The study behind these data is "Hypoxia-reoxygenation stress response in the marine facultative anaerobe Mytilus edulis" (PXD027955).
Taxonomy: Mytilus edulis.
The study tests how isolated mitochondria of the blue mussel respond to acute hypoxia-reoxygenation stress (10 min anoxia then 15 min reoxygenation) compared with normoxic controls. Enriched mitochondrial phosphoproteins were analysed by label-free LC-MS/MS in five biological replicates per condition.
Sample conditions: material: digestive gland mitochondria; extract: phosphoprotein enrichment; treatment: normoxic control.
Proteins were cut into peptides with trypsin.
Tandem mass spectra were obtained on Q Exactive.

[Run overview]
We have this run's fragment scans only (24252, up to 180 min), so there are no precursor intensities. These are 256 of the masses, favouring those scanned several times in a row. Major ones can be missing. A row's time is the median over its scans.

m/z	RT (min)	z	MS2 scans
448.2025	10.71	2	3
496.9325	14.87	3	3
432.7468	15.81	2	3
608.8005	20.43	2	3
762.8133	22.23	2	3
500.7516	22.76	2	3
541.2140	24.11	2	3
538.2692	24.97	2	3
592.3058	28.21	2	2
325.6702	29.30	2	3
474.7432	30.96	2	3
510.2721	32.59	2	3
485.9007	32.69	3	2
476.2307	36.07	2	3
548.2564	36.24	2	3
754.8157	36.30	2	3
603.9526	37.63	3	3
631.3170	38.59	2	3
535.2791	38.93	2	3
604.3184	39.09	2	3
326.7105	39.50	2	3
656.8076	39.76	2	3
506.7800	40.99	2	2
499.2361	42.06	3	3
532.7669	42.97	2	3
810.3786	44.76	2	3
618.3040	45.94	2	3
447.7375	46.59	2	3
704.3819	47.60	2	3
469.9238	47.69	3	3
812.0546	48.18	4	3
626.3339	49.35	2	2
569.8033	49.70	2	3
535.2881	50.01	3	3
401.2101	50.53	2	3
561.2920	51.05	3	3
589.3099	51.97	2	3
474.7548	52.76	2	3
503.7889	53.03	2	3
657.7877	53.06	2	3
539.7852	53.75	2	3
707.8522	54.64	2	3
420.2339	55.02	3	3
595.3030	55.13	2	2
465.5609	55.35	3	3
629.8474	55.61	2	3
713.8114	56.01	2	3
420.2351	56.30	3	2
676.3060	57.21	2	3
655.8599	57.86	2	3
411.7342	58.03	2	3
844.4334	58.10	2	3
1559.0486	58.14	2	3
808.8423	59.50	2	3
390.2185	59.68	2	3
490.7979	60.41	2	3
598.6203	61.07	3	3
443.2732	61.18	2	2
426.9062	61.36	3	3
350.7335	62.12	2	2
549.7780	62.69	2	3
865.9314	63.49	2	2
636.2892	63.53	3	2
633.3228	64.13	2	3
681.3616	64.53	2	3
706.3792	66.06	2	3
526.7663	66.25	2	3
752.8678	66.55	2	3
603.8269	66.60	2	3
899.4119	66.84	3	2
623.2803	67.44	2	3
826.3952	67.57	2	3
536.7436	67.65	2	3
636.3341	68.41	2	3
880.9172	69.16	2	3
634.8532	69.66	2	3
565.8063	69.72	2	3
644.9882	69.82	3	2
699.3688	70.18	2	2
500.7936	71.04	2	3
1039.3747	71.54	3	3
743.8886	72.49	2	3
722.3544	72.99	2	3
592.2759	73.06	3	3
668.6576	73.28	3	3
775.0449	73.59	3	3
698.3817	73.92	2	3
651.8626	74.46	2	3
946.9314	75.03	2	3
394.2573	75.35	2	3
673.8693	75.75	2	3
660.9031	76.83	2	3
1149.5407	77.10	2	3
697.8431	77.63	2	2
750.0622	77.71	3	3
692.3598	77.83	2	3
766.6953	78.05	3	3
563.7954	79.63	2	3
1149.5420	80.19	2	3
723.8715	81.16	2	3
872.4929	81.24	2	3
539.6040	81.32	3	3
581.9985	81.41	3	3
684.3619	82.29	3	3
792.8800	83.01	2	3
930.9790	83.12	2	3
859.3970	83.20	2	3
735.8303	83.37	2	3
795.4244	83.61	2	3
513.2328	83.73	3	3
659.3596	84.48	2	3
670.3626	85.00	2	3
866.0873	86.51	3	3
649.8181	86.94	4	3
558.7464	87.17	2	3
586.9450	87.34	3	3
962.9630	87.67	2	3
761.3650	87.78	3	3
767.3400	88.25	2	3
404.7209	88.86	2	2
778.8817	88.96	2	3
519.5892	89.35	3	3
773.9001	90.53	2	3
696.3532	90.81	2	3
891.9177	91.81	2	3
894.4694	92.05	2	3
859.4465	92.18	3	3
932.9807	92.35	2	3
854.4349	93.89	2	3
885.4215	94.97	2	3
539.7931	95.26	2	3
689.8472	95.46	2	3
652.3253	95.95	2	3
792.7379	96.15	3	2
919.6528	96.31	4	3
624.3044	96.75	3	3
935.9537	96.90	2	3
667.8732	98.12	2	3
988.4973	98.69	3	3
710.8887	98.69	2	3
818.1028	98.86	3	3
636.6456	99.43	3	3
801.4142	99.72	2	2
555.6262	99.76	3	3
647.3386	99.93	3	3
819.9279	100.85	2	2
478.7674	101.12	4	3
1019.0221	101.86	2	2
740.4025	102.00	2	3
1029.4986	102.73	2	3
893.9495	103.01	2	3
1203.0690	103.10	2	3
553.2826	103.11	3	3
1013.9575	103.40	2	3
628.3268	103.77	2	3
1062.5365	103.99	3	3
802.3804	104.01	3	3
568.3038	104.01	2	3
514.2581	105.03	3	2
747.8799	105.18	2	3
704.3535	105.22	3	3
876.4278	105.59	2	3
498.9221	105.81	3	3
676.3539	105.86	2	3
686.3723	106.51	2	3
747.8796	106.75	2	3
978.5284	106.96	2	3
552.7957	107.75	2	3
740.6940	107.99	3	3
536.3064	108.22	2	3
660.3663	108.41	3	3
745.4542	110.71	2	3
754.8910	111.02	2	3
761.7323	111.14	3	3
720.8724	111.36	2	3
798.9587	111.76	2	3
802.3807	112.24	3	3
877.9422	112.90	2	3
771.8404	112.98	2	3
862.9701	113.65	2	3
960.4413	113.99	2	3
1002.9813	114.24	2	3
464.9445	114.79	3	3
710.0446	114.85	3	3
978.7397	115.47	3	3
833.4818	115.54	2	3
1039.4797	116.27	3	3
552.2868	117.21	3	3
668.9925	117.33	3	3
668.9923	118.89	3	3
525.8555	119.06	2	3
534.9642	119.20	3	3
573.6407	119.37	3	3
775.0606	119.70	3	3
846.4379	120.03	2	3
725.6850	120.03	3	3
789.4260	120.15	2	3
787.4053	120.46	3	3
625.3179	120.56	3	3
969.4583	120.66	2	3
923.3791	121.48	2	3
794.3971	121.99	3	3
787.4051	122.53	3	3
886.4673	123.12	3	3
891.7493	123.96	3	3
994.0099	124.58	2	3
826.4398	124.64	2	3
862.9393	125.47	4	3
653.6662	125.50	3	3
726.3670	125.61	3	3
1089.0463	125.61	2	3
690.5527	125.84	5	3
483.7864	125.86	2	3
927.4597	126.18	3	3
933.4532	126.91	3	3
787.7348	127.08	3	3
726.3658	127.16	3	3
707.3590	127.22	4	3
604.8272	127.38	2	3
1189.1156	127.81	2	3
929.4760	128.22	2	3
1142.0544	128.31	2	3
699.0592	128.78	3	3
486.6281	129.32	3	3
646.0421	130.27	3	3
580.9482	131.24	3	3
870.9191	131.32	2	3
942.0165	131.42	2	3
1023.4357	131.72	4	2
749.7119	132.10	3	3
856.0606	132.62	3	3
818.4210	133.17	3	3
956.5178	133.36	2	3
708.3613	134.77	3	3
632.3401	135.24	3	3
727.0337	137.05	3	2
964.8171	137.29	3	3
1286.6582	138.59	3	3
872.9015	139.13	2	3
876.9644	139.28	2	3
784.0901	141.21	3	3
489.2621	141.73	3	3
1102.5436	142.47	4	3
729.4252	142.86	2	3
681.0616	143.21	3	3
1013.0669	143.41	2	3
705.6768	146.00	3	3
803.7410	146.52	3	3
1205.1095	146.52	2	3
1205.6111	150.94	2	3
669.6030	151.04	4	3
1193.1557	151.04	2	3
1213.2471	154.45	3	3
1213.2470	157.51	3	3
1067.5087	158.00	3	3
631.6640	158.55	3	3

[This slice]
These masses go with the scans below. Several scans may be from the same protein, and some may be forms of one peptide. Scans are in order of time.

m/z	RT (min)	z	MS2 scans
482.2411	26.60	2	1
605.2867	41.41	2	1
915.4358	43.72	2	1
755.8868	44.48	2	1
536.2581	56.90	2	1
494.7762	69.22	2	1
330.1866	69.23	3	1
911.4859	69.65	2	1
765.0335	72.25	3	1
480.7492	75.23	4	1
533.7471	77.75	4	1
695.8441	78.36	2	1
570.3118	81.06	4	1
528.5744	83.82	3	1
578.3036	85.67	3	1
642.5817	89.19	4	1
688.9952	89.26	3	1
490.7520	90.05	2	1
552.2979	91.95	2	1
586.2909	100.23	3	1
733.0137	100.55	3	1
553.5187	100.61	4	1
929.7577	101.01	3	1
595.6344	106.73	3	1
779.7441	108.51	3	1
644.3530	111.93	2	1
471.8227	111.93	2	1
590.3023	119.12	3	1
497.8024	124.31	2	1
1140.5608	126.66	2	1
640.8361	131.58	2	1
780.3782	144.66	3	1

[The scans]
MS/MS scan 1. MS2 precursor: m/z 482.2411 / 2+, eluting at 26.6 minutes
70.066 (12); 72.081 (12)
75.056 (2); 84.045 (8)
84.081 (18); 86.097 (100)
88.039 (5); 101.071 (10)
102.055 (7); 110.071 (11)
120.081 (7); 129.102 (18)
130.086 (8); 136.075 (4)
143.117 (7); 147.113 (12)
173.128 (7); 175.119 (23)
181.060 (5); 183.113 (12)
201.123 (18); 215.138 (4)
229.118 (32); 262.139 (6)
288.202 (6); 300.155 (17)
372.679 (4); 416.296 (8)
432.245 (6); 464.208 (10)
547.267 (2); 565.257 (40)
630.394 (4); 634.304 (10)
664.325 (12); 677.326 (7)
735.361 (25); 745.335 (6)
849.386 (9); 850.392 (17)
Ion assignments: 86.097 = imm L/I, 565.257 = y5, 229.118 = b2, 735.361 = y7, 175.119 = y1, 201.123 = a2, 300.155 = b3, 850.392 = y8, 664.325 = y6, 72.081 = imm V, 464.208 = y4, 88.039 = imm D
Leading candidate: LDAVTSSDR, almost certain

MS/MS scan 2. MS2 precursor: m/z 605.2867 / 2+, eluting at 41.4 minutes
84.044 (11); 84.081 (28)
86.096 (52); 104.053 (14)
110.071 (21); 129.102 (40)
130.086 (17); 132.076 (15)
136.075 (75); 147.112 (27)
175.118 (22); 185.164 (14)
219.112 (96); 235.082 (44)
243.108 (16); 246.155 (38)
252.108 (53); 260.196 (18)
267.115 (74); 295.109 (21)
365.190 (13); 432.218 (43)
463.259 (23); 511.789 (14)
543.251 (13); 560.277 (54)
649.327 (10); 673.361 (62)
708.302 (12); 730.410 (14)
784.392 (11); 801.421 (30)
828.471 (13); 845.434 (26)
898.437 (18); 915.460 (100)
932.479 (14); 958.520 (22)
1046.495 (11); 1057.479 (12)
Ion assignments: 915.460 = y8, 136.075 = imm Y, 267.115 = a2, 673.361 = y6, 560.277 = y5, 86.096 = imm L/I, 432.218 = y4, 246.155 = y2, 801.421 = y7, 175.118 = y1, 295.109 = b2, 898.437 = y8-NH3, 243.108 = NQ internal, 104.053 = imm M, 543.251 = y5-NH3, 84.044 = imm E-H2O, 1046.495 = y9, 784.392 = y7-NH3
Leading candidate: YMNQLQGEAR, almost certain
Apparently also in the isolation window: NHIDGNGIEIK [z=2] - 147.112 = y1, 252.108 = b2, 260.196 = y2, 365.190 = b3, 708.302 = b7, 730.410 = y7, 845.434 = y8, 958.520 = y9

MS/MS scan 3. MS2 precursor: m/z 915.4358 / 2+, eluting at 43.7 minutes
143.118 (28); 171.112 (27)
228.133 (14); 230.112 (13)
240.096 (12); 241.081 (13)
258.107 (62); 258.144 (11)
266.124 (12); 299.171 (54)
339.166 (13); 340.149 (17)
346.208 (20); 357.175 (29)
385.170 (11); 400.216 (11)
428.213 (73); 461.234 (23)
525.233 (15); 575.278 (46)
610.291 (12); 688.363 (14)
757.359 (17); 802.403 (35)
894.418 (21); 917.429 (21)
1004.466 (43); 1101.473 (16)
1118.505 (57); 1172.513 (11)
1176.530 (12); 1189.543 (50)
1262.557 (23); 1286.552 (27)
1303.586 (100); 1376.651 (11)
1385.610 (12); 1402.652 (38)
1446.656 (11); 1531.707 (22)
Ion assignments: 1303.586 = y12, 428.213 = b4, 258.107 = QE internal, 1118.505 = y10, 299.171 = b3, 1189.543 = y11, 575.278 = y5, 1004.466 = y9, 1402.652 = y13, 802.403 = y7, 357.175 = VQE internal, 143.118 = a2, 1286.552 = y12-NH3, 171.112 = b2, 461.234 = y4, 1531.707 = y14, 917.429 = y8, 346.208 = y3, 1101.473 = y10-NH3, 688.363 = y6, 228.133 = VQ internal, 339.166 = VQE-H2O internal, 230.112 = QE-CO internal, 240.096 = QE-H2O internal, 1172.513 = y11-NH3, 258.144 = y2-NH3, 400.216 = a4
Leading candidate: AVQEVNANSDNLNDAQK, almost certain

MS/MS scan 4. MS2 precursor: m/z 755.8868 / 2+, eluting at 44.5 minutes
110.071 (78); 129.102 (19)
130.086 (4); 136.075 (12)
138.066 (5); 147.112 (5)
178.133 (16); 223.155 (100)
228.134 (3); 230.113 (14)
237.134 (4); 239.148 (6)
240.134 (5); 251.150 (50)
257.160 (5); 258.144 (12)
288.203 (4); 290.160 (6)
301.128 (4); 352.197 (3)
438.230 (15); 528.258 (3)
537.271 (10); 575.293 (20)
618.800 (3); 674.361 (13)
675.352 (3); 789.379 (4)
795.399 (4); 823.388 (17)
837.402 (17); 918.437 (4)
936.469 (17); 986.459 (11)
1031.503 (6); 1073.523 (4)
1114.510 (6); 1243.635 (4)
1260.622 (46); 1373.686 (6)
Ion assignments: 223.155 = a2, 110.071 = imm H, 251.150 = b2, 1260.622 = y10, 575.293 = y4, 129.102 = y1-H2O, 936.469 = b8, 837.402 = b7, 438.230 = y3, 230.113 = TQ internal, 674.361 = y5, 136.075 = imm Y, 258.144 = y2-NH3, 537.271 = b9++, 1373.686 = y11, 1031.503 = y8, 147.112 = y1, 257.160 = y2-H2O, 918.437 = y7, 237.134 = VH internal, 789.379 = y6, 301.128 = HY internal, 130.086 = y1-NH3, 1073.523 = b9, 618.800 = b10++, 352.197 = b3, 528.258 = b9-H2O++
Leading candidate: HITQLEDVHYQK, almost certain

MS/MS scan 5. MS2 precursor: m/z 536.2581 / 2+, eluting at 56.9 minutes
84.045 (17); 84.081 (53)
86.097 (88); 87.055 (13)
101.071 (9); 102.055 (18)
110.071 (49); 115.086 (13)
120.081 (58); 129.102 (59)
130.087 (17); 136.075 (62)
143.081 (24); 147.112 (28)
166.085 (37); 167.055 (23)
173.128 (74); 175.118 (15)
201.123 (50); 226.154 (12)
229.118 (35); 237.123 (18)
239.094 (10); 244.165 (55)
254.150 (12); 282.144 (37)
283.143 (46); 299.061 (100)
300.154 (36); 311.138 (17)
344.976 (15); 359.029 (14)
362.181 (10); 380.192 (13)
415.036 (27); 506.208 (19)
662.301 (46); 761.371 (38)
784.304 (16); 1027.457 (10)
Ion assignments: 136.075 = imm Y, 120.081 = imm F, 283.143 = a2, 662.301 = y7, 761.371 = y8, 506.208 = y5, 311.138 = b2, 175.118 = y1
Leading candidate: YFVGVC(cam)GGGR, highly likely

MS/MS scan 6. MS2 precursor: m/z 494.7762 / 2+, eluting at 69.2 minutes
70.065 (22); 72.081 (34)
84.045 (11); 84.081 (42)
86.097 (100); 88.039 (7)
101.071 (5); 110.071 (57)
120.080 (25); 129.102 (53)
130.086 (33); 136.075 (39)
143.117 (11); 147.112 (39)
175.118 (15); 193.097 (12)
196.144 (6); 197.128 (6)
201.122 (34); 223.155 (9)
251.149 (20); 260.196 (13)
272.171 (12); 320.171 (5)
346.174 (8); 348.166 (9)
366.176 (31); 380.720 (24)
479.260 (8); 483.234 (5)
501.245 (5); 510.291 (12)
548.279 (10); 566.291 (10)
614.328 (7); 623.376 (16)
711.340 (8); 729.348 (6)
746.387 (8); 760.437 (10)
Ion assignments: 86.097 = imm L/I, 110.071 = imm H, 129.102 = y1-H2O, 84.081 = imm K-NH3, 147.112 = y1, 136.075 = imm Y, 201.122 = a2, 130.086 = y1-NH3, 366.176 = b3, 380.720 = y6++, 251.149 = LH internal, 623.376 = y5, 260.196 = y2, 510.291 = y4, 548.279 = b5-H2O, 566.291 = b5, 760.437 = y6, 348.166 = b3-H2O, 223.155 = LH-CO internal, 479.260 = b4, 711.340 = b6-H2O, 88.039 = a1, 729.348 = b6, 501.245 = HLSY internal
Leading candidate: DLHLSYLK, almost certain

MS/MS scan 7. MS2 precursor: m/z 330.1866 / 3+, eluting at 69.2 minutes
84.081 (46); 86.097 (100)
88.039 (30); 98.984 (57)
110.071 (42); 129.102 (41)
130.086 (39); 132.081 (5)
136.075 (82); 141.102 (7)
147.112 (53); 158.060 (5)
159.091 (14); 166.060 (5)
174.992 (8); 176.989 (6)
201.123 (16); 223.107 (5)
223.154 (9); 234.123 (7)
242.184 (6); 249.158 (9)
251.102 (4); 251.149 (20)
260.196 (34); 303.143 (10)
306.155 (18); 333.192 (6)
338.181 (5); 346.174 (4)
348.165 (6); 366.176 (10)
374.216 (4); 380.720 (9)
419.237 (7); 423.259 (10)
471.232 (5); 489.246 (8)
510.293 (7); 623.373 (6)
The same neutral mass as scan 6, at another charge and at about the same time. Shared peaks include that scan's b3, y1, y2, y4, y5 and y6++.
Ion assignments: 86.097 = imm L/I, 136.075 = imm Y, 147.112 = y1, 84.081 = imm K-NH3, 110.071 = imm H, 129.102 = y1-H2O, 130.086 = y1-NH3, 260.196 = y2, 88.039 = a1, 251.149 = LH internal, 201.123 = a2, 423.259 = y3, 366.176 = b3, 380.720 = y6++, 223.154 = LH-CO internal, 510.293 = y4, 623.373 = y5, 348.165 = b3-H2O, 242.184 = y2-H2O, 223.107 = SY-CO internal, 338.181 = a3, 251.102 = SY internal
Leading candidate: DLHLSYLK, almost certain

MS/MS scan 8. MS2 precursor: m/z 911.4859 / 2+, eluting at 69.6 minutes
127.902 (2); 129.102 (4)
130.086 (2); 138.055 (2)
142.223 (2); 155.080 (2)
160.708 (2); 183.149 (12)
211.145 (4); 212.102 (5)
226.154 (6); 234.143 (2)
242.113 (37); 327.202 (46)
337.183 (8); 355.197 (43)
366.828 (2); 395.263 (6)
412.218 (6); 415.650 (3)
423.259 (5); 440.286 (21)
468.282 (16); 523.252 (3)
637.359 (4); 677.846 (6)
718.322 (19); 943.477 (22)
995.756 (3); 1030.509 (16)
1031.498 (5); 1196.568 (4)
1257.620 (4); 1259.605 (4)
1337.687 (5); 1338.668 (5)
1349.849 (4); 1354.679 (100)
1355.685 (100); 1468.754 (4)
Ion assignments: 1355.685 = y12 iso1, 1354.679 = y12, 327.202 = a4, 355.197 = b4, 242.113 = b3, 943.477 = y8, 440.286 = a5, 718.322 = y6, 468.282 = b5, 1030.509 = y9, 183.149 = PL-CO internal, 337.183 = b4-H2O, 677.846 = y12++, 226.154 = PK internal, 412.218 = PNIS internal, 212.102 = PN internal, 129.102 = y1-H2O, 1257.620 = y11, 211.145 = PL internal, 234.143 = y2, 155.080 = GP internal, 130.086 = y1-NH3
Leading candidate: SGPLIPNISPKPEEESK, almost certain

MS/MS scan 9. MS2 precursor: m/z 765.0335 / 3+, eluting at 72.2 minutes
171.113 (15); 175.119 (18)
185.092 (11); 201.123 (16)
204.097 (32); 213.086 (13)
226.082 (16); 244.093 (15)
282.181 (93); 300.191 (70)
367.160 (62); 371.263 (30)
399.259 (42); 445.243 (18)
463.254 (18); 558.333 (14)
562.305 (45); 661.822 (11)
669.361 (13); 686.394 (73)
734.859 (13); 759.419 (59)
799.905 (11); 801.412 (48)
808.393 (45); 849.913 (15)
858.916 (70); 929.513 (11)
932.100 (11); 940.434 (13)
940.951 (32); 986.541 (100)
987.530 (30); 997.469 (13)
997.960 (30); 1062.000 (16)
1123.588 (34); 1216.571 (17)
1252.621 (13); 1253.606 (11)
Ion assignments: 986.541 = y9, 686.394 = y6, 858.916 = y15++, 801.412 = y7, 562.305 = y10++, 808.393 = y14++, 1123.588 = y10, 1062.000 = y18++, 226.082 = EN-H2O internal, 849.913 = y15-H2O++, 171.113 = b2, 244.093 = EN internal, 558.333 = y5, 734.859 = y13++, 1252.621 = y11, 940.434 = y16++, 669.361 = y6-NH3, 997.469 = y17++, 929.513 = y8
Leading candidate: GLENYTFTDEHGKDQGVNVR(me), less likely

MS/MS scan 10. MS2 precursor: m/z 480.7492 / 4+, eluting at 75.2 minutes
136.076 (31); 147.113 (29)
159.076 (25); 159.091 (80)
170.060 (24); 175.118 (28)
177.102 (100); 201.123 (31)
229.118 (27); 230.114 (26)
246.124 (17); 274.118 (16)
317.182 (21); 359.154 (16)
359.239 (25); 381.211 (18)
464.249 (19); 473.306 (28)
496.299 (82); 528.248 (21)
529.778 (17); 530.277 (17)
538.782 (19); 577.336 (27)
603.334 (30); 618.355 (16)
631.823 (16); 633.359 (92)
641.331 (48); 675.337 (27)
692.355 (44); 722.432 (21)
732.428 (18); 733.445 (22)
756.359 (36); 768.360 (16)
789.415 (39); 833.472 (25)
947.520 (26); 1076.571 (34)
Ion assignments: 633.359 = y5, 496.299 = y4, 159.091 = imm W, 1076.571 = y9, 201.123 = a2, 175.118 = y1, 675.337 = y11++, 229.118 = b2, 230.114 = TGA internal, 947.520 = y8, 833.472 = y7, 159.076 = TG internal, 359.239 = y3, 317.182 = y5++, 538.782 = y9++, 732.428 = y6, 246.124 = SW-CO internal, 530.277 = y9-NH3++, 529.778 = y9-H2O++, 359.154 = ETGA internal, 631.823 = y10++, 274.118 = SW internal
Leading candidate: VETGALSWENTVHHIAR, almost certain

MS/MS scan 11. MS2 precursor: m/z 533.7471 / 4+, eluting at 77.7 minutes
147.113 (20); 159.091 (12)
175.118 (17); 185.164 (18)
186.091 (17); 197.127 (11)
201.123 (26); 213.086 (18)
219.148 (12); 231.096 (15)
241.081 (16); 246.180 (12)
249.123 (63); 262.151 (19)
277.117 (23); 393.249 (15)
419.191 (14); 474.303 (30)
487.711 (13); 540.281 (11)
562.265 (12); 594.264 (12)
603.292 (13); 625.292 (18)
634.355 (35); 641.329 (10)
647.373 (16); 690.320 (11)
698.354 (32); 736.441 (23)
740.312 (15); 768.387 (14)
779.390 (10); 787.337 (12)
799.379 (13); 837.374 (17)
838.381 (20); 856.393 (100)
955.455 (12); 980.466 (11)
Ion assignments: 249.123 = a2, 634.355 = y6-CH4SO, 698.354 = y6, 277.117 = b2, 147.113 = y1, 393.249 = y3, 419.191 = IGTM(ox) internal, 799.379 = y14++, 246.180 = y2, 540.281 = y4, 197.127 = y3++, 641.329 = y5
Leading candidate: FEEEFGSHKDDIGTM(ox)FVK, highly likely

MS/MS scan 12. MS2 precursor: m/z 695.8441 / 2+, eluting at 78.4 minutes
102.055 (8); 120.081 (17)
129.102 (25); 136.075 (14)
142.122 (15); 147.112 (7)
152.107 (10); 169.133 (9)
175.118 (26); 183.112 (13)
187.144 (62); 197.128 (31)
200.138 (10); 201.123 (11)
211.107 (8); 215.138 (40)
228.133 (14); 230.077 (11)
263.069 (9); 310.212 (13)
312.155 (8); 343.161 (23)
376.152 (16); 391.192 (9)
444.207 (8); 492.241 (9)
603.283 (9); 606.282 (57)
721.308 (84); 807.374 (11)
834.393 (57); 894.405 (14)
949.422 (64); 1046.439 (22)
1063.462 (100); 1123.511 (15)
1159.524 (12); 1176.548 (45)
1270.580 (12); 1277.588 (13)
Ion assignments: 1063.462 = y9, 721.308 = y6, 949.422 = y8, 187.144 = a2, 834.393 = y7, 606.282 = y5, 1176.548 = y10, 215.138 = b2, 197.128 = b2-H2O, 175.118 = y1, 343.161 = LND internal, 1046.439 = y9-NH3, 228.133 = LN internal, 1277.588 = y11, 310.212 = b3-H2O, 1159.524 = y10-NH3, 230.077 = ND internal, 200.138 = LN-CO internal, 492.241 = y4, 391.192 = y3, 444.207 = TLND internal, 102.055 = imm E
Leading candidate: LTLNDIDNTSER, almost certain

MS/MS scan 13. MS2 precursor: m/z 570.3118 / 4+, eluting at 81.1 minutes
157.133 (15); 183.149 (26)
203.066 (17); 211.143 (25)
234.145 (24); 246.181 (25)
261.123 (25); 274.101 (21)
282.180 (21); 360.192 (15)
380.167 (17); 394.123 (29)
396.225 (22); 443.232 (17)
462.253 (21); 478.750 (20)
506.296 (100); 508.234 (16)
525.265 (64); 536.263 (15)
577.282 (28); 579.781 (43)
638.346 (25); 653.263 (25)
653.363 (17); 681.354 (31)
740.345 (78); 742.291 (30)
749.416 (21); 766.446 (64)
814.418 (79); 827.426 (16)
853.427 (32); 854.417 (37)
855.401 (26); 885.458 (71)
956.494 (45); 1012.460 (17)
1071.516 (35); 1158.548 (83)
Ion assignments: 506.296 = y4, 1158.548 = y11, 814.418 = y7, 885.458 = y8, 766.446 = b7, 525.265 = PLANE internal, 956.494 = y9, 579.781 = y11++, 1071.516 = y10, 183.149 = PL-CO internal, 261.123 = PY internal, 246.181 = y2, 638.346 = PLANEI internal, 211.143 = PL internal, 396.225 = PLAN internal, 274.101 = SDA internal, 749.416 = b7-NH3, 282.180 = PLA internal, 478.750 = y9++, 203.066 = SD internal, 380.167 = AGNH internal, 443.232 = y8++, 536.263 = y10++, 360.192 = PYV internal
Leading candidate: IKPLANEIAAVSDAAGNHPYVK, highly likely
Apparently also in the isolation window: DNGM(ox)HAVIIYDDLSK [z=3] - 234.145 = y2, 462.253 = y4, 577.282 = y5, 740.345 = y6, 853.427 = y7

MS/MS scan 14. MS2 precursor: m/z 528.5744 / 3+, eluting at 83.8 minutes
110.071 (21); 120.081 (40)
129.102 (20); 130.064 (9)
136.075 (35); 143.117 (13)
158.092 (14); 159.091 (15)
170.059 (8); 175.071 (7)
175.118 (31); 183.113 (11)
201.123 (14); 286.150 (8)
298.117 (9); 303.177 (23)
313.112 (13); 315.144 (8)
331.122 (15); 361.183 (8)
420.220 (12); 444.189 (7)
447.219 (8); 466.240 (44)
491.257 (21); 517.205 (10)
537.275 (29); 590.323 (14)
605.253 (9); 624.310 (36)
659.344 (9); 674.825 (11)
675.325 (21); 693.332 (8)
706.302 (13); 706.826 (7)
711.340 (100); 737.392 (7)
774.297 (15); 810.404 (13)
Ion assignments: 711.340 = y7, 466.240 = y4, 624.310 = y6, 136.075 = imm Y, 175.118 = y1, 537.275 = y5, 303.177 = y3, 159.091 = imm W, 331.122 = b3, 774.297 = b6, 158.092 = y1-NH3, 313.112 = b3-H2O, 810.404 = y8, 517.205 = b4, 315.144 = QW internal, 693.332 = y7-H2O, 286.150 = y3-NH3, 175.071 = a2, 444.189 = WQE internal
Leading candidate: DSQWQEVSSAYGAR, almost certain

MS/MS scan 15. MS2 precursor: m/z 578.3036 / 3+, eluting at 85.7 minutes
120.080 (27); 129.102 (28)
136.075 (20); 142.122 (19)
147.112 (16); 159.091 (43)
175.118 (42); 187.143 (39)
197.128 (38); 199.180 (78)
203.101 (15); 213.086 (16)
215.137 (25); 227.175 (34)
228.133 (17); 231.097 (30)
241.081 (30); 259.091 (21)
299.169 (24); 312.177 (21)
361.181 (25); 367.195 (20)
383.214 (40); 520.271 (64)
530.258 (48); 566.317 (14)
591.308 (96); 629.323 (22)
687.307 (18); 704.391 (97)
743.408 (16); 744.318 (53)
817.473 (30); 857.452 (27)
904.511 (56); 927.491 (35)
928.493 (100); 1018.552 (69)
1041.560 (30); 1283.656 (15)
Ion assignments: 704.391 = y6, 591.308 = y5, 199.180 = LI-CO internal, 1018.552 = y9, 520.271 = y4, 904.511 = y8, 175.118 = y1, 383.214 = y3, 187.143 = a2, 197.128 = b2-H2O, 227.175 = LI internal, 817.473 = y7, 241.081 = EE-H2O internal, 231.097 = TE internal, 215.137 = b2, 312.177 = y2, 259.091 = EE internal, 228.133 = LN internal, 213.086 = TE-H2O internal, 203.101 = TE-CO internal, 566.317 = y10++
Leading candidate: LTEEELNSLIAHAHR, almost certain

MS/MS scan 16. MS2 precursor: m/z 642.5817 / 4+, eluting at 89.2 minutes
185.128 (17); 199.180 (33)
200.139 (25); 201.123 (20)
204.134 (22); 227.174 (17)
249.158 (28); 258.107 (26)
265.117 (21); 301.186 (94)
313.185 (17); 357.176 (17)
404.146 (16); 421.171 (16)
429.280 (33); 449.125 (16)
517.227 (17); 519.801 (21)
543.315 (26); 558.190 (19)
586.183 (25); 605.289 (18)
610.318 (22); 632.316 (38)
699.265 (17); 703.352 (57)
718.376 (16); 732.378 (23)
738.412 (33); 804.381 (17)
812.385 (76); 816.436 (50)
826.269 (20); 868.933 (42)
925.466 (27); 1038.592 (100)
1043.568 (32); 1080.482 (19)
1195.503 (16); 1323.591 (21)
Ion assignments: 1038.592 = y11, 301.186 = y3, 812.385 = y15++, 868.933 = y16++, 429.280 = y4, 199.180 = IL-CO internal, 925.466 = y17++, 258.107 = QE internal, 586.183 = C(cam)C(cam)QH internal, 732.378 = y14++, 204.134 = y2, 519.801 = y11++, 605.289 = b5, 185.128 = b2, 227.174 = IL internal, 313.185 = b3, 449.125 = C(cam)C(cam)Q internal, 718.376 = b6, 421.171 = QEY internal
Leading candidate: ALQEYILIC(cam)C(cam)QHPGGGLIDKPGK, almost certain

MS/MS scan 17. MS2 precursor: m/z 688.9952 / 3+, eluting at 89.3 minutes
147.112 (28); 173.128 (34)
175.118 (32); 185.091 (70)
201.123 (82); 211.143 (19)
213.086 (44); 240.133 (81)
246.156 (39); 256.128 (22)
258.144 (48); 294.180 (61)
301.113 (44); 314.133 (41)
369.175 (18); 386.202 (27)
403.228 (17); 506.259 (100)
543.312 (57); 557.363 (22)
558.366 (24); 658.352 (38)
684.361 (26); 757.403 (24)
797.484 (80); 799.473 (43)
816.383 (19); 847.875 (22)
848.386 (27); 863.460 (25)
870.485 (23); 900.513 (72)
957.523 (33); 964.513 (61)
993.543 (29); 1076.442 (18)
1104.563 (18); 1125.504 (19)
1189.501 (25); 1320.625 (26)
Ion assignments: nothing assigned
Leading candidate: not identified

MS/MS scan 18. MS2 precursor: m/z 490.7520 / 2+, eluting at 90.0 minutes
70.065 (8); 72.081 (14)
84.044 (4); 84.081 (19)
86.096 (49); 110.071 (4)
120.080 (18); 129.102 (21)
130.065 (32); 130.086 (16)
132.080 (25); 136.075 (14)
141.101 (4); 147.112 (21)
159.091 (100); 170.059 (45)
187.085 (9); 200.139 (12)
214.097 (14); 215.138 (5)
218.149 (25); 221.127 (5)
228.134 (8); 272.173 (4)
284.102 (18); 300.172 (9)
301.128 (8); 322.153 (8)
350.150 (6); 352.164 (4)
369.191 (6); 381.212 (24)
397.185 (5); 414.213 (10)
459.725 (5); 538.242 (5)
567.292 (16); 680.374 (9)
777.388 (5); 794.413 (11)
Ion assignments: 159.091 = imm W, 86.096 = imm L/I, 218.149 = y2, 381.212 = y3, 147.112 = y1, 129.102 = y1-H2O, 84.081 = imm K-NH3, 284.102 = b2-NH3, 567.292 = y4, 130.086 = y1-NH3, 136.075 = imm Y, 200.139 = y2-H2O, 794.413 = y6, 414.213 = b3, 680.374 = y5, 300.172 = IW internal, 301.128 = b2, 322.153 = WY-CO internal, 228.134 = NI internal, 350.150 = WY internal, 397.185 = b3-NH3, 777.388 = y6-NH3, 272.173 = IW-CO internal
Leading candidate: WNIWYAK, almost certain

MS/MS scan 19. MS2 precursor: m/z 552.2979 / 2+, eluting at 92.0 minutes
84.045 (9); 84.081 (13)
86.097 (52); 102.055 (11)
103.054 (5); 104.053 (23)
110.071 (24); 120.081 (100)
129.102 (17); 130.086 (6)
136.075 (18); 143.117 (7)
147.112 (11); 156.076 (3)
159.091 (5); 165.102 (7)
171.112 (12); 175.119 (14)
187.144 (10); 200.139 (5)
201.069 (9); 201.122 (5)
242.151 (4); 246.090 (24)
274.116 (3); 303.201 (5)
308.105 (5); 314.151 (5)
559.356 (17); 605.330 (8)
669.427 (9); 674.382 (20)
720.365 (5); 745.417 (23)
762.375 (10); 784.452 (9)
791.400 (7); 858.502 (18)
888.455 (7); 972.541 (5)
Ion assignments: 86.097 = imm L/I, 246.090 = b2, 745.417 = y7, 104.053 = imm M, 674.382 = y6, 858.502 = y8, 559.356 = y5, 175.119 = y1, 972.541 = y9
Leading candidate: MNLADALVTR, almost certain

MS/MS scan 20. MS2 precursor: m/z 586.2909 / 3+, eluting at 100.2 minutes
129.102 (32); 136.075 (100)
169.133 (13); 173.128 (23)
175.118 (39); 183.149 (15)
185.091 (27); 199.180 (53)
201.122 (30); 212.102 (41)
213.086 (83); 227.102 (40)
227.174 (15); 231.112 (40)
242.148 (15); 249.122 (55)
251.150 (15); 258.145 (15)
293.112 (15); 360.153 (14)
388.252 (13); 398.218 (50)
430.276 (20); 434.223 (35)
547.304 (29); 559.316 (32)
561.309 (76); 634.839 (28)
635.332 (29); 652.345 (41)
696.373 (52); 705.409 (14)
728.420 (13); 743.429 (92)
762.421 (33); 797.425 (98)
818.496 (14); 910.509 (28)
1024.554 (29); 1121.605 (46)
Ion assignments: 797.425 = y7, 561.309 = y10++, 249.122 = a2, 696.373 = y6, 1121.605 = y10, 175.118 = y1, 559.316 = y5, 1024.554 = y9, 910.509 = y8, 634.839 = y11++, 430.276 = y4, 360.153 = FPD internal
Leading candidate: EFPDFPNITHEGVVR, almost certain

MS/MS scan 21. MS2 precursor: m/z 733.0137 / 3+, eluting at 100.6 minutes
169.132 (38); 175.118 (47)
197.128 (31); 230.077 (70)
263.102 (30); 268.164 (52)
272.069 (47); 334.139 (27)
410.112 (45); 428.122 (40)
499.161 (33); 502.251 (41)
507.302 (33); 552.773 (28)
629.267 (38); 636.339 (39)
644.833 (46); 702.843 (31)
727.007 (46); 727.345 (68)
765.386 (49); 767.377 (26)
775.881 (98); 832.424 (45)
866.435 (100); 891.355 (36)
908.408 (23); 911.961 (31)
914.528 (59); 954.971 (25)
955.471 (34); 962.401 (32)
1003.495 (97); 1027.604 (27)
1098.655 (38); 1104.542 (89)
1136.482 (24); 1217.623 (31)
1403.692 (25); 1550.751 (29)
Ion assignments: 866.435 = y7, 775.881 = y13++, 1003.495 = y8, 1104.542 = y9, 727.345 = p-NH3+++, 765.386 = y6, 175.118 = y1, 272.069 = b2-NH3, 727.007 = p-H2O+++, 644.833 = y11++, 832.424 = y14++, 502.251 = y8++, 636.339 = y5, 629.267 = b6-H2O, 891.355 = b8-H2O, 955.471 = y17++ iso1, 507.302 = y4, 962.401 = b9-H2O, 1217.623 = y10, 263.102 = FD internal, 1550.751 = y13, 552.773 = y9++, 334.139 = FDA internal, 767.377 = y13-NH3++, 1403.692 = y12, 954.971 = y17++
Leading candidate: QC(cam)SSAIFDALTHTEEGFKR, almost certain
Apparently also in the isolation window: AVPVALGLISVSNPK [z=2] - 268.164 = b3, 914.528 = y9, 1027.604 = y10, 1098.655 = y11

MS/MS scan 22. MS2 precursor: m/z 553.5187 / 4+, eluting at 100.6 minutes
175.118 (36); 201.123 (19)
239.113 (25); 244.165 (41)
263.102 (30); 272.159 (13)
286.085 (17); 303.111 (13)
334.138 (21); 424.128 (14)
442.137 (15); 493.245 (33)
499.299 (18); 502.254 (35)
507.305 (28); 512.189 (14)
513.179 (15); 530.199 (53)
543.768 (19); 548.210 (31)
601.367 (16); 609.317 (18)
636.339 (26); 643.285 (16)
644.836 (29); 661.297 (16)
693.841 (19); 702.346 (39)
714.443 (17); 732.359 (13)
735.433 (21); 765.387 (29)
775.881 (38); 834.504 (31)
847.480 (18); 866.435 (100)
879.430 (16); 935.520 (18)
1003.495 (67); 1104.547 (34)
Against scan 21, this peptide measures about 14.03 Da heavier. Recurring here: that scan's y5, y6, y7, y8, y8++, y9, y11++ and y13++.
Ion assignments: 866.435 = y7, 1003.495 = y8, 530.199 = b5-H2O, 702.346 = y12++, 775.881 = y13++, 175.118 = y1, 502.254 = y8++, 1104.547 = y9, 493.245 = y8-H2O++, 548.210 = b5, 263.102 = FD internal, 644.836 = y11++, 765.387 = y6, 507.305 = y4, 636.339 = y5, 239.113 = TH internal, 334.138 = FDA internal, 693.841 = y12-NH3++, 543.768 = y9-H2O++, 609.317 = y10++, 286.085 = b2-NH3, 661.297 = b6, 643.285 = b6-H2O, 303.111 = b2, 272.159 = SAI internal
Leading candidate: QC(pam)SSAIFDALTHTEEGFKR, more likely than not

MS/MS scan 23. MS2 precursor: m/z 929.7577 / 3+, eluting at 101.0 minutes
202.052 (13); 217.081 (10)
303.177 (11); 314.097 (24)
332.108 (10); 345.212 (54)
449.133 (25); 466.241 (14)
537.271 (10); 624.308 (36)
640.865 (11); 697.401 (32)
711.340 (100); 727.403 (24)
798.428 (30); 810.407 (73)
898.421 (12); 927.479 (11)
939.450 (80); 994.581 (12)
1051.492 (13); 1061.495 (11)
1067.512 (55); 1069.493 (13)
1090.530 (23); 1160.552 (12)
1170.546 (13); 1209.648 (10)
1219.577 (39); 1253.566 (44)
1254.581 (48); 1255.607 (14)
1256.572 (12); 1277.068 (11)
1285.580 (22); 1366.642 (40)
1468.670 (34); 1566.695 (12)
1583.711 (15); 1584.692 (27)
Compared with scan 14, this peptide measures about 1203.55 Da heavier. The peaks in common include scan 14's y3, y4, y5, y6, y7 and y8.
Ion assignments: 711.340 = y7, 939.450 = y9, 810.407 = y8, 1067.512 = y10, 1253.566 = y11, 624.308 = y6, 1468.670 = y13, 449.133 = b4, 1583.711 = y14, 466.241 = y4, 1566.695 = y14-NH3, 303.177 = y3, 537.271 = y5, 217.081 = SE internal
Leading candidate: AM(ox)DDASEILNKDSQWQEVSSAYGAR, almost certain

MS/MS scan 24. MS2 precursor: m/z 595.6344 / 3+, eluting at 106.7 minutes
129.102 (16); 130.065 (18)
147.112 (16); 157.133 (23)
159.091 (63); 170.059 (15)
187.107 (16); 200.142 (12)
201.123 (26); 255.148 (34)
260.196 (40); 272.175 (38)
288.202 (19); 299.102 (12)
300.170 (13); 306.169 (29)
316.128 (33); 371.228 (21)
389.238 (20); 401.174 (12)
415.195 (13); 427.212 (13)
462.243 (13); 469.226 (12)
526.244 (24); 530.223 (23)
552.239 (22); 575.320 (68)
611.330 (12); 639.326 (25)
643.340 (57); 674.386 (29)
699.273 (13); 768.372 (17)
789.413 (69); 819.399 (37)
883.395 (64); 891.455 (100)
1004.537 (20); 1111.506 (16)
Ion assignments: 789.413 = y6, 575.320 = y4, 883.395 = b8, 159.091 = imm W, 260.196 = y2, 819.399 = b8-CH4SO, 316.128 = WE internal, 674.386 = y5, 639.326 = b6, 526.244 = b5, 157.133 = a2, 530.223 = DVWE internal, 371.228 = y3-H2O, 389.238 = y3, 768.372 = b7, 1111.506 = b10, 129.102 = y1-H2O, 147.112 = y1, 415.195 = VWE internal, 462.243 = b5-CH4SO, 611.330 = a6, 469.226 = b4
Leading candidate: ALM(ox)HGIEDIDVWELK, almost certain

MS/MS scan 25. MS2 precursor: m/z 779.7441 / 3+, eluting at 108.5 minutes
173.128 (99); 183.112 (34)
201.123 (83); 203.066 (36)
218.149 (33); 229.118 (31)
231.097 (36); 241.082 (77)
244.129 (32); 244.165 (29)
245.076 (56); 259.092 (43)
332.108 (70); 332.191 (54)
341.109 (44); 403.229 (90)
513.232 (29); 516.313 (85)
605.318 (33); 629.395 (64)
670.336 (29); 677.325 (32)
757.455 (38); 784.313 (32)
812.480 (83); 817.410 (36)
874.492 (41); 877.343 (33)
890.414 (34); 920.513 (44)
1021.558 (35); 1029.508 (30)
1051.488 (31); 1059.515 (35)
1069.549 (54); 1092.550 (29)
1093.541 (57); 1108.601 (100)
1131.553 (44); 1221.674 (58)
Ion assignments: 1108.601 = y10, 173.128 = a2, 403.229 = y4, 516.313 = y5, 201.123 = b2, 332.108 = SDE internal, 629.395 = y6, 1221.674 = y11, 245.076 = DE internal, 332.191 = y3, 920.513 = y8, 757.455 = y7, 203.066 = SD internal, 1021.558 = y9, 183.112 = b2-H2O, 218.149 = y2, 244.129 = DK internal, 229.118 = EV internal
Leading candidate: VTSDEVELDKLSTYQILANAK, almost certain

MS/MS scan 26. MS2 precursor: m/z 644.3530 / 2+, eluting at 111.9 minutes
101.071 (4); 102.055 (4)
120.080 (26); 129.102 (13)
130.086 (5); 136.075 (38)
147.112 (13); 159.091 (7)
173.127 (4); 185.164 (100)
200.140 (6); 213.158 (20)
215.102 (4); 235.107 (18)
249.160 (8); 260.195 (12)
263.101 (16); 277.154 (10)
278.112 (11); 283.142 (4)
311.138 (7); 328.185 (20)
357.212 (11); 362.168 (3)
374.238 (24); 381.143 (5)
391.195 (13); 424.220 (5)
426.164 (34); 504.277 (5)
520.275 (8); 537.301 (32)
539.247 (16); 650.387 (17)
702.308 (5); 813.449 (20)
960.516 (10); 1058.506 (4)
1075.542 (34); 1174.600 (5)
Ion assignments: 185.164 = a2, 136.075 = imm Y, 1075.542 = y8, 426.164 = DFY internal, 537.301 = y4, 120.080 = imm F, 374.238 = y3, 213.158 = b2, 328.185 = b3, 813.449 = y6, 235.107 = DF-CO internal, 650.387 = y5, 263.101 = DF internal, 539.247 = DFYL internal, 391.195 = LYN internal, 147.112 = y1, 129.102 = y1-H2O, 260.195 = y2, 278.112 = YN internal, 357.212 = y3-NH3, 277.154 = YL internal, 960.516 = y7, 249.160 = YL-CO internal, 520.275 = y4-NH3, 311.138 = FY internal, 504.277 = LYNL internal, 424.220 = FYL internal, 1174.600 = y9, 130.086 = y1-NH3, 283.142 = FY-CO internal, 215.102 = VD internal, 362.168 = VDF internal
Leading candidate: LVDFYLYNLK, almost certain

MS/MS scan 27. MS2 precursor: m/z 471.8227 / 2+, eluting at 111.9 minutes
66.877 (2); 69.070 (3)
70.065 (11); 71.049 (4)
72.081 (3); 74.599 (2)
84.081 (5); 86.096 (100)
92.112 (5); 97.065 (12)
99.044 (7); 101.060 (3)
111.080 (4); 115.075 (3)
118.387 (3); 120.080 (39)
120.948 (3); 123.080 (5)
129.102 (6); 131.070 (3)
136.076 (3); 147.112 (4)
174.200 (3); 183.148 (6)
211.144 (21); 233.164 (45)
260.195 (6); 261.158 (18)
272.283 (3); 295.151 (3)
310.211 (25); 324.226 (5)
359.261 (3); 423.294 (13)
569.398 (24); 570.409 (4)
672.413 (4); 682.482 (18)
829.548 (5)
Ion assignments: 86.096 = imm L/I, 233.164 = a2, 120.080 = imm F, 310.211 = PLV internal, 569.398 = y5, 211.144 = LP internal, 261.158 = b2, 682.482 = y6, 423.294 = LPLV internal, 70.065 = imm P, 260.195 = y2, 129.102 = y1-H2O, 183.148 = LP-CO internal, 84.081 = imm K-NH3, 829.548 = y7, 324.226 = LPL internal, 147.112 = y1, 359.261 = y3, 72.081 = imm V
Leading candidate: IFLPLVLK, highly likely

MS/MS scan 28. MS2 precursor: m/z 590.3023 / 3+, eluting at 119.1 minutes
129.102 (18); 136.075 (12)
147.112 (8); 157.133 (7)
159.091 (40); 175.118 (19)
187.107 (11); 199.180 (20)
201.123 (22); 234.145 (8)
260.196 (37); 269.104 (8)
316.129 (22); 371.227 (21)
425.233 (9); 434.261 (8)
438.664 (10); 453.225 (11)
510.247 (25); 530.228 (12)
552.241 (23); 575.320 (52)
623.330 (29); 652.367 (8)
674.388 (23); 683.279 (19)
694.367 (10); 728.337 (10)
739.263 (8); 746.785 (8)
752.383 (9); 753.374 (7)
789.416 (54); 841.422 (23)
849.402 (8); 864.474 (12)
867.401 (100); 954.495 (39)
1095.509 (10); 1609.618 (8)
Relative to scan 24, this peptide measures about 16.00 Da lighter. The peaks in common include that scan's y1, y2, y4, y5 and y6. Moved by the same mass: that scan's b4 to 453.225, b5 to 510.247, b6 to 623.330, b7 to 752.383, b8 to 867.401.
Ion assignments: 867.401 = b8, 789.416 = y6, 575.320 = y4, 159.091 = imm W, 260.196 = y2, 623.330 = b6, 510.247 = b5, 674.388 = y5, 316.129 = WE internal, 371.227 = y3-H2O, 129.102 = y1-H2O, 453.225 = b4, 1095.509 = b10, 425.233 = a4, 752.383 = b7, 147.112 = y1, 269.104 = MH internal, 157.133 = a2
Leading candidate: ALMHGIEDIDVWELK, almost certain

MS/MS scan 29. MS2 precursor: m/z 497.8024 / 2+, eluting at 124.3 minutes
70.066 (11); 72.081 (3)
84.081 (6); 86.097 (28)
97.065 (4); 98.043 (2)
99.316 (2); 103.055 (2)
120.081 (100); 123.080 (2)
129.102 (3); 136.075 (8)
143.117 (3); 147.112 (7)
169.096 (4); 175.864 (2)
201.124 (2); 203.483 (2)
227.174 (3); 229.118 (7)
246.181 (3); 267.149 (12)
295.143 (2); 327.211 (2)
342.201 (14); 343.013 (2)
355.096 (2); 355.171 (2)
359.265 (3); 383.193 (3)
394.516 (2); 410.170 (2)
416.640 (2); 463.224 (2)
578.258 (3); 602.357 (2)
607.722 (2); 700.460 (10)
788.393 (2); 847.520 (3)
Ion assignments: 120.081 = imm F, 86.097 = imm L/I, 342.201 = DIL internal, 267.149 = a2, 700.460 = y6, 229.118 = DI internal, 147.112 = y1, 84.081 = imm K-NH3, 246.181 = y2, 847.520 = y7, 72.081 = imm V, 129.102 = y1-H2O, 359.265 = y3, 227.174 = IL internal, 201.124 = DI-CO internal, 410.170 = b3, 295.143 = b2
Leading candidate: FFDILLVK, almost certain

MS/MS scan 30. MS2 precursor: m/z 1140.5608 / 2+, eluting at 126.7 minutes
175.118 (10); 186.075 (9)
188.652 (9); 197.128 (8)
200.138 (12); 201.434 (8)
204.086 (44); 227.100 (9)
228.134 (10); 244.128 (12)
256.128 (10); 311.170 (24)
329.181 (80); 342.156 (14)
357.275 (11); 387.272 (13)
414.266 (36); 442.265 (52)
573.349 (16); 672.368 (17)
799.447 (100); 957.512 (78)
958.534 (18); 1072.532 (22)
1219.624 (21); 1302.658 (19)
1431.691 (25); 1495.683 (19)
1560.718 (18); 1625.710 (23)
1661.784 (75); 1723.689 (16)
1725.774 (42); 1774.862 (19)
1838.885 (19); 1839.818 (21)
Ion assignments: 799.447 = y6, 329.181 = b3, 957.512 = y8, 1661.784 = y14-CH4SO, 442.265 = b4, 1725.774 = y14, 1431.691 = y12-CH4SO, 311.170 = b3-H2O, 1072.532 = y9, 1219.624 = y10, 1774.862 = y15-CH4SO, 1495.683 = y12, 1838.885 = y15, 1560.718 = b14-H2O, 573.349 = y4, 387.272 = y3, 200.138 = NI-CO internal, 256.128 = GTP internal, 175.118 = y1, 228.134 = NI internal, 227.100 = PE internal, 197.128 = b2-H2O
Leading candidate: LTNIITEEM(ox)FDGTPEWIVR, almost certain

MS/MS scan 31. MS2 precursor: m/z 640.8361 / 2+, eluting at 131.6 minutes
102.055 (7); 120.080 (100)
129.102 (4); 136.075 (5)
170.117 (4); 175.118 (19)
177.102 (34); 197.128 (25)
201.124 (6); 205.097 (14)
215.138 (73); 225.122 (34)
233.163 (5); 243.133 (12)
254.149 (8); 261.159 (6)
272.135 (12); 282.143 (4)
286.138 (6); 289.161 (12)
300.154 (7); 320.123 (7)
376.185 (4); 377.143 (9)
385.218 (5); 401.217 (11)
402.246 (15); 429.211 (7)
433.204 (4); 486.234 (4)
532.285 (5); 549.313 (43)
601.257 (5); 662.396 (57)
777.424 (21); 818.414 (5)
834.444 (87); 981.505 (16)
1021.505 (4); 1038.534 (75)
Ion assignments: 120.080 = imm F, 834.444 = y7, 1038.534 = y9, 215.138 = a2, 662.396 = y5, 549.313 = y4, 225.122 = b2-H2O, 177.102 = GF-CO internal, 777.424 = y6, 175.118 = y1, 981.505 = y8, 402.246 = y3, 205.097 = GF internal, 272.135 = y2-NH3, 289.161 = y2, 243.133 = b2, 377.143 = GFGD internal, 102.055 = a1, 429.211 = b4-H2O, 320.123 = FGD internal, 300.154 = b3, 286.138 = GDI internal, 261.159 = IF internal, 532.285 = y4-NH3, 601.257 = b6-H2O, 385.218 = y3-NH3, 233.163 = IF-CO internal, 1021.505 = y9-NH3, 282.143 = b3-H2O, 376.185 = DIF internal, 486.234 = b5-H2O, 433.204 = FGDI internal
Leading candidate: ELGFGDIFLNR, almost certain

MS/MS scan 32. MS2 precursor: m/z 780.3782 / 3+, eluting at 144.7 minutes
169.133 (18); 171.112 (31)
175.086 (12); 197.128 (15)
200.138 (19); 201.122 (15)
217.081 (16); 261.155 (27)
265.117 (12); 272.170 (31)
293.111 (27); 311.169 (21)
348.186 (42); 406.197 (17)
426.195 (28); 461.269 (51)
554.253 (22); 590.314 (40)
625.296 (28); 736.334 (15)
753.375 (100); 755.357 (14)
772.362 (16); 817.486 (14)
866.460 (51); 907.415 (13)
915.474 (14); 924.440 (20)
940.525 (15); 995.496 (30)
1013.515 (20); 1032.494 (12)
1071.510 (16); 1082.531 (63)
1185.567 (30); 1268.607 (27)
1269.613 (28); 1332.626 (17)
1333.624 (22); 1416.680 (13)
Ion assignments: 753.375 = y6, 1082.531 = y9, 461.269 = y4, 866.460 = y7, 348.186 = y3, 590.314 = y5, 171.112 = b2, 995.496 = y8, 426.195 = PVND internal, 1269.613 = y10 iso1, 625.296 = PVNDQA internal, 261.155 = y2, 293.111 = YE internal, 1268.607 = y10, 554.253 = PVNDQ internal, 311.169 = PVN internal, 924.440 = b9, 169.133 = PV-CO internal, 406.197 = EIY internal, 1071.510 = b10, 217.081 = SE internal, 201.122 = LS internal, 197.128 = PV internal, 907.415 = b9-NH3, 265.117 = YE-CO internal
Leading candidate: GIEPVNDQAFWSEIYELSNK, almost certain

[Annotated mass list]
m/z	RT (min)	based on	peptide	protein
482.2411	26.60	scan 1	LDAVTSSDR	MICOS complex subunit MIC60 (A0A8S3TUH2)
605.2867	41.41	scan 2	YMNQLQGEAR	MICOS complex subunit MIC60 (A0A8S3TUH2)
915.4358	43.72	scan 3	AVQEVNANSDNLNDAQK	PrlC (A0A8S3PS05)
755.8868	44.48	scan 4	HITQLEDVHYQK	PrlC (A0A8S3PS05)
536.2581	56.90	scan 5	YFVGVC(cam)GGGR	EMC1 (A0A8S3RR53)
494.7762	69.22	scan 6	DLHLSYLK	Protein farnesyltransferase subunit beta (A0A8S3U3K2)
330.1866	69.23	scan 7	DLHLSYLK	Protein farnesyltransferase subunit beta (A0A8S3U3K2)
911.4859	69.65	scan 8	SGPLIPNISPKPEEESK	MICOS complex subunit MIC60 (A0A8S3TUH2)
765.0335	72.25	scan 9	GLENYTFTDEHGKDQGVNVR(me) (only a guess)	Epsin-1,ENTH domain-containing protein C794.11c,Epsin,ENTH domain-containing protein 1,Epsin-2,Epsin-3,Clathrin interactor 1 (A0A8S3SKC7), if the peptide is right
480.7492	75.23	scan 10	VETGALSWENTVHHIAR	EMC1 (A0A8S3RR53)
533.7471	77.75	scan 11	FEEEFGSHKDDIGTM(ox)FVK	EMC1 (A0A8S3RR53)
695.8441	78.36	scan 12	LTLNDIDNTSER	IPT/TIG domain-containing protein (A0A8S3R8J3)
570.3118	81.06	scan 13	IKPLANEIAAVSDAAGNHPYVK	MICOS complex subunit MIC60 (A0A8S3TUH2)
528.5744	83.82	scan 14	DSQWQEVSSAYGAR	MICOS complex subunit MIC60 (A0A8S3TUH2)
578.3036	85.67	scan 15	LTEEELNSLIAHAHR	MICOS complex subunit MIC60 (A0A8S3TUH2)
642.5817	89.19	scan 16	ALQEYILIC(cam)C(cam)QHPGGGLIDKPGK	Protein farnesyltransferase subunit beta (A0A8S3U3K2)
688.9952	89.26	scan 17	unassigned	-
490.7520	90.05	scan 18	WNIWYAK	PrlC (A0A8S3PS05)
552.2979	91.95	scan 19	MNLADALVTR	PRKAR (A0A8S3T1H3)
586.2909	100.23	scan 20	EFPDFPNITHEGVVR	PrlC (A0A8S3PS05)
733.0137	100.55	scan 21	QC(cam)SSAIFDALTHTEEGFKR	PrlC (A0A8S3PS05)
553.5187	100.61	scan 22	QC(pam)SSAIFDALTHTEEGFKR (uncertain)	PrlC (A0A8S3PS05), if the peptide is right
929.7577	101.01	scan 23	AM(ox)DDASEILNKDSQWQEVSSAYGAR	MICOS complex subunit MIC60 (A0A8S3TUH2)
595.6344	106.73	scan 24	ALM(ox)HGIEDIDVWELK	MICOS complex subunit MIC60 (A0A8S3TUH2)
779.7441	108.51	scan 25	VTSDEVELDKLSTYQILANAK	MICOS complex subunit MIC60 (A0A8S3TUH2)
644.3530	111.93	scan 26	LVDFYLYNLK	PrlC (A0A8S3PS05)
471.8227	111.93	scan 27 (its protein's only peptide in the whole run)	IFLPLVLK	RDH16 (A0A8S3R5F1) (rests on one peptide)
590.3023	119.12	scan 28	ALMHGIEDIDVWELK	MICOS complex subunit MIC60 (A0A8S3TUH2)
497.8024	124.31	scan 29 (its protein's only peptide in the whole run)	FFDILLVK	PDCD6 (A0A8S3Q8U1) (rests on one peptide)
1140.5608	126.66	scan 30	LTNIITEEM(ox)FDGTPEWIVR	Protein farnesyltransferase subunit beta (A0A8S3U3K2)
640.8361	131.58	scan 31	ELGFGDIFLNR	IPT/TIG domain-containing protein (A0A8S3R8J3)
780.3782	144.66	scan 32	GIEPVNDQAFWSEIYELSNK	IPT/TIG domain-containing protein (A0A8S3R8J3)

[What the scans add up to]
- Scans 1, 2, 8, 13, 14, 15, 23, 24, 25 and 28: 9 peptides of MICOS complex subunit MIC60 (MEDL_49631, A0A8S3TUH2). These scans cover residues 102-118, 221-254, 351-365, 523-559, 625-645 and 659-668 of its 704 residues.
- Scans 3, 4, 18, 20, 21 and 26: 6 peptides of PrlC (MEDL_1095, A0A8S3PS05). These scans cover residues 70-84, 100-111, 136-154, 179-195, 197-206 and 290-296 of its 415 residues. Scan 22 may belong here too.
- Scans 5, 10 and 11: 3 peptides of EMC1 (MEDL_25036, A0A8S3RR53). These scans cover residues 65-74, 81-97 and 414-431 of its 1463 residues.
- Scans 6, 7, 16 and 30: 3 peptides of Protein farnesyltransferase subunit beta (MEDL_48015, A0A8S3U3K2). These scans cover residues 65-72, 202-220 and 323-345 of its 410 residues.
- Scans 12, 31 and 32: 3 peptides of IPT/TIG domain-containing protein (MEDL_17794, A0A8S3R8J3). These scans cover residues 1103-1114, 1199-1209 and 1324-1343 of its 1404 residues.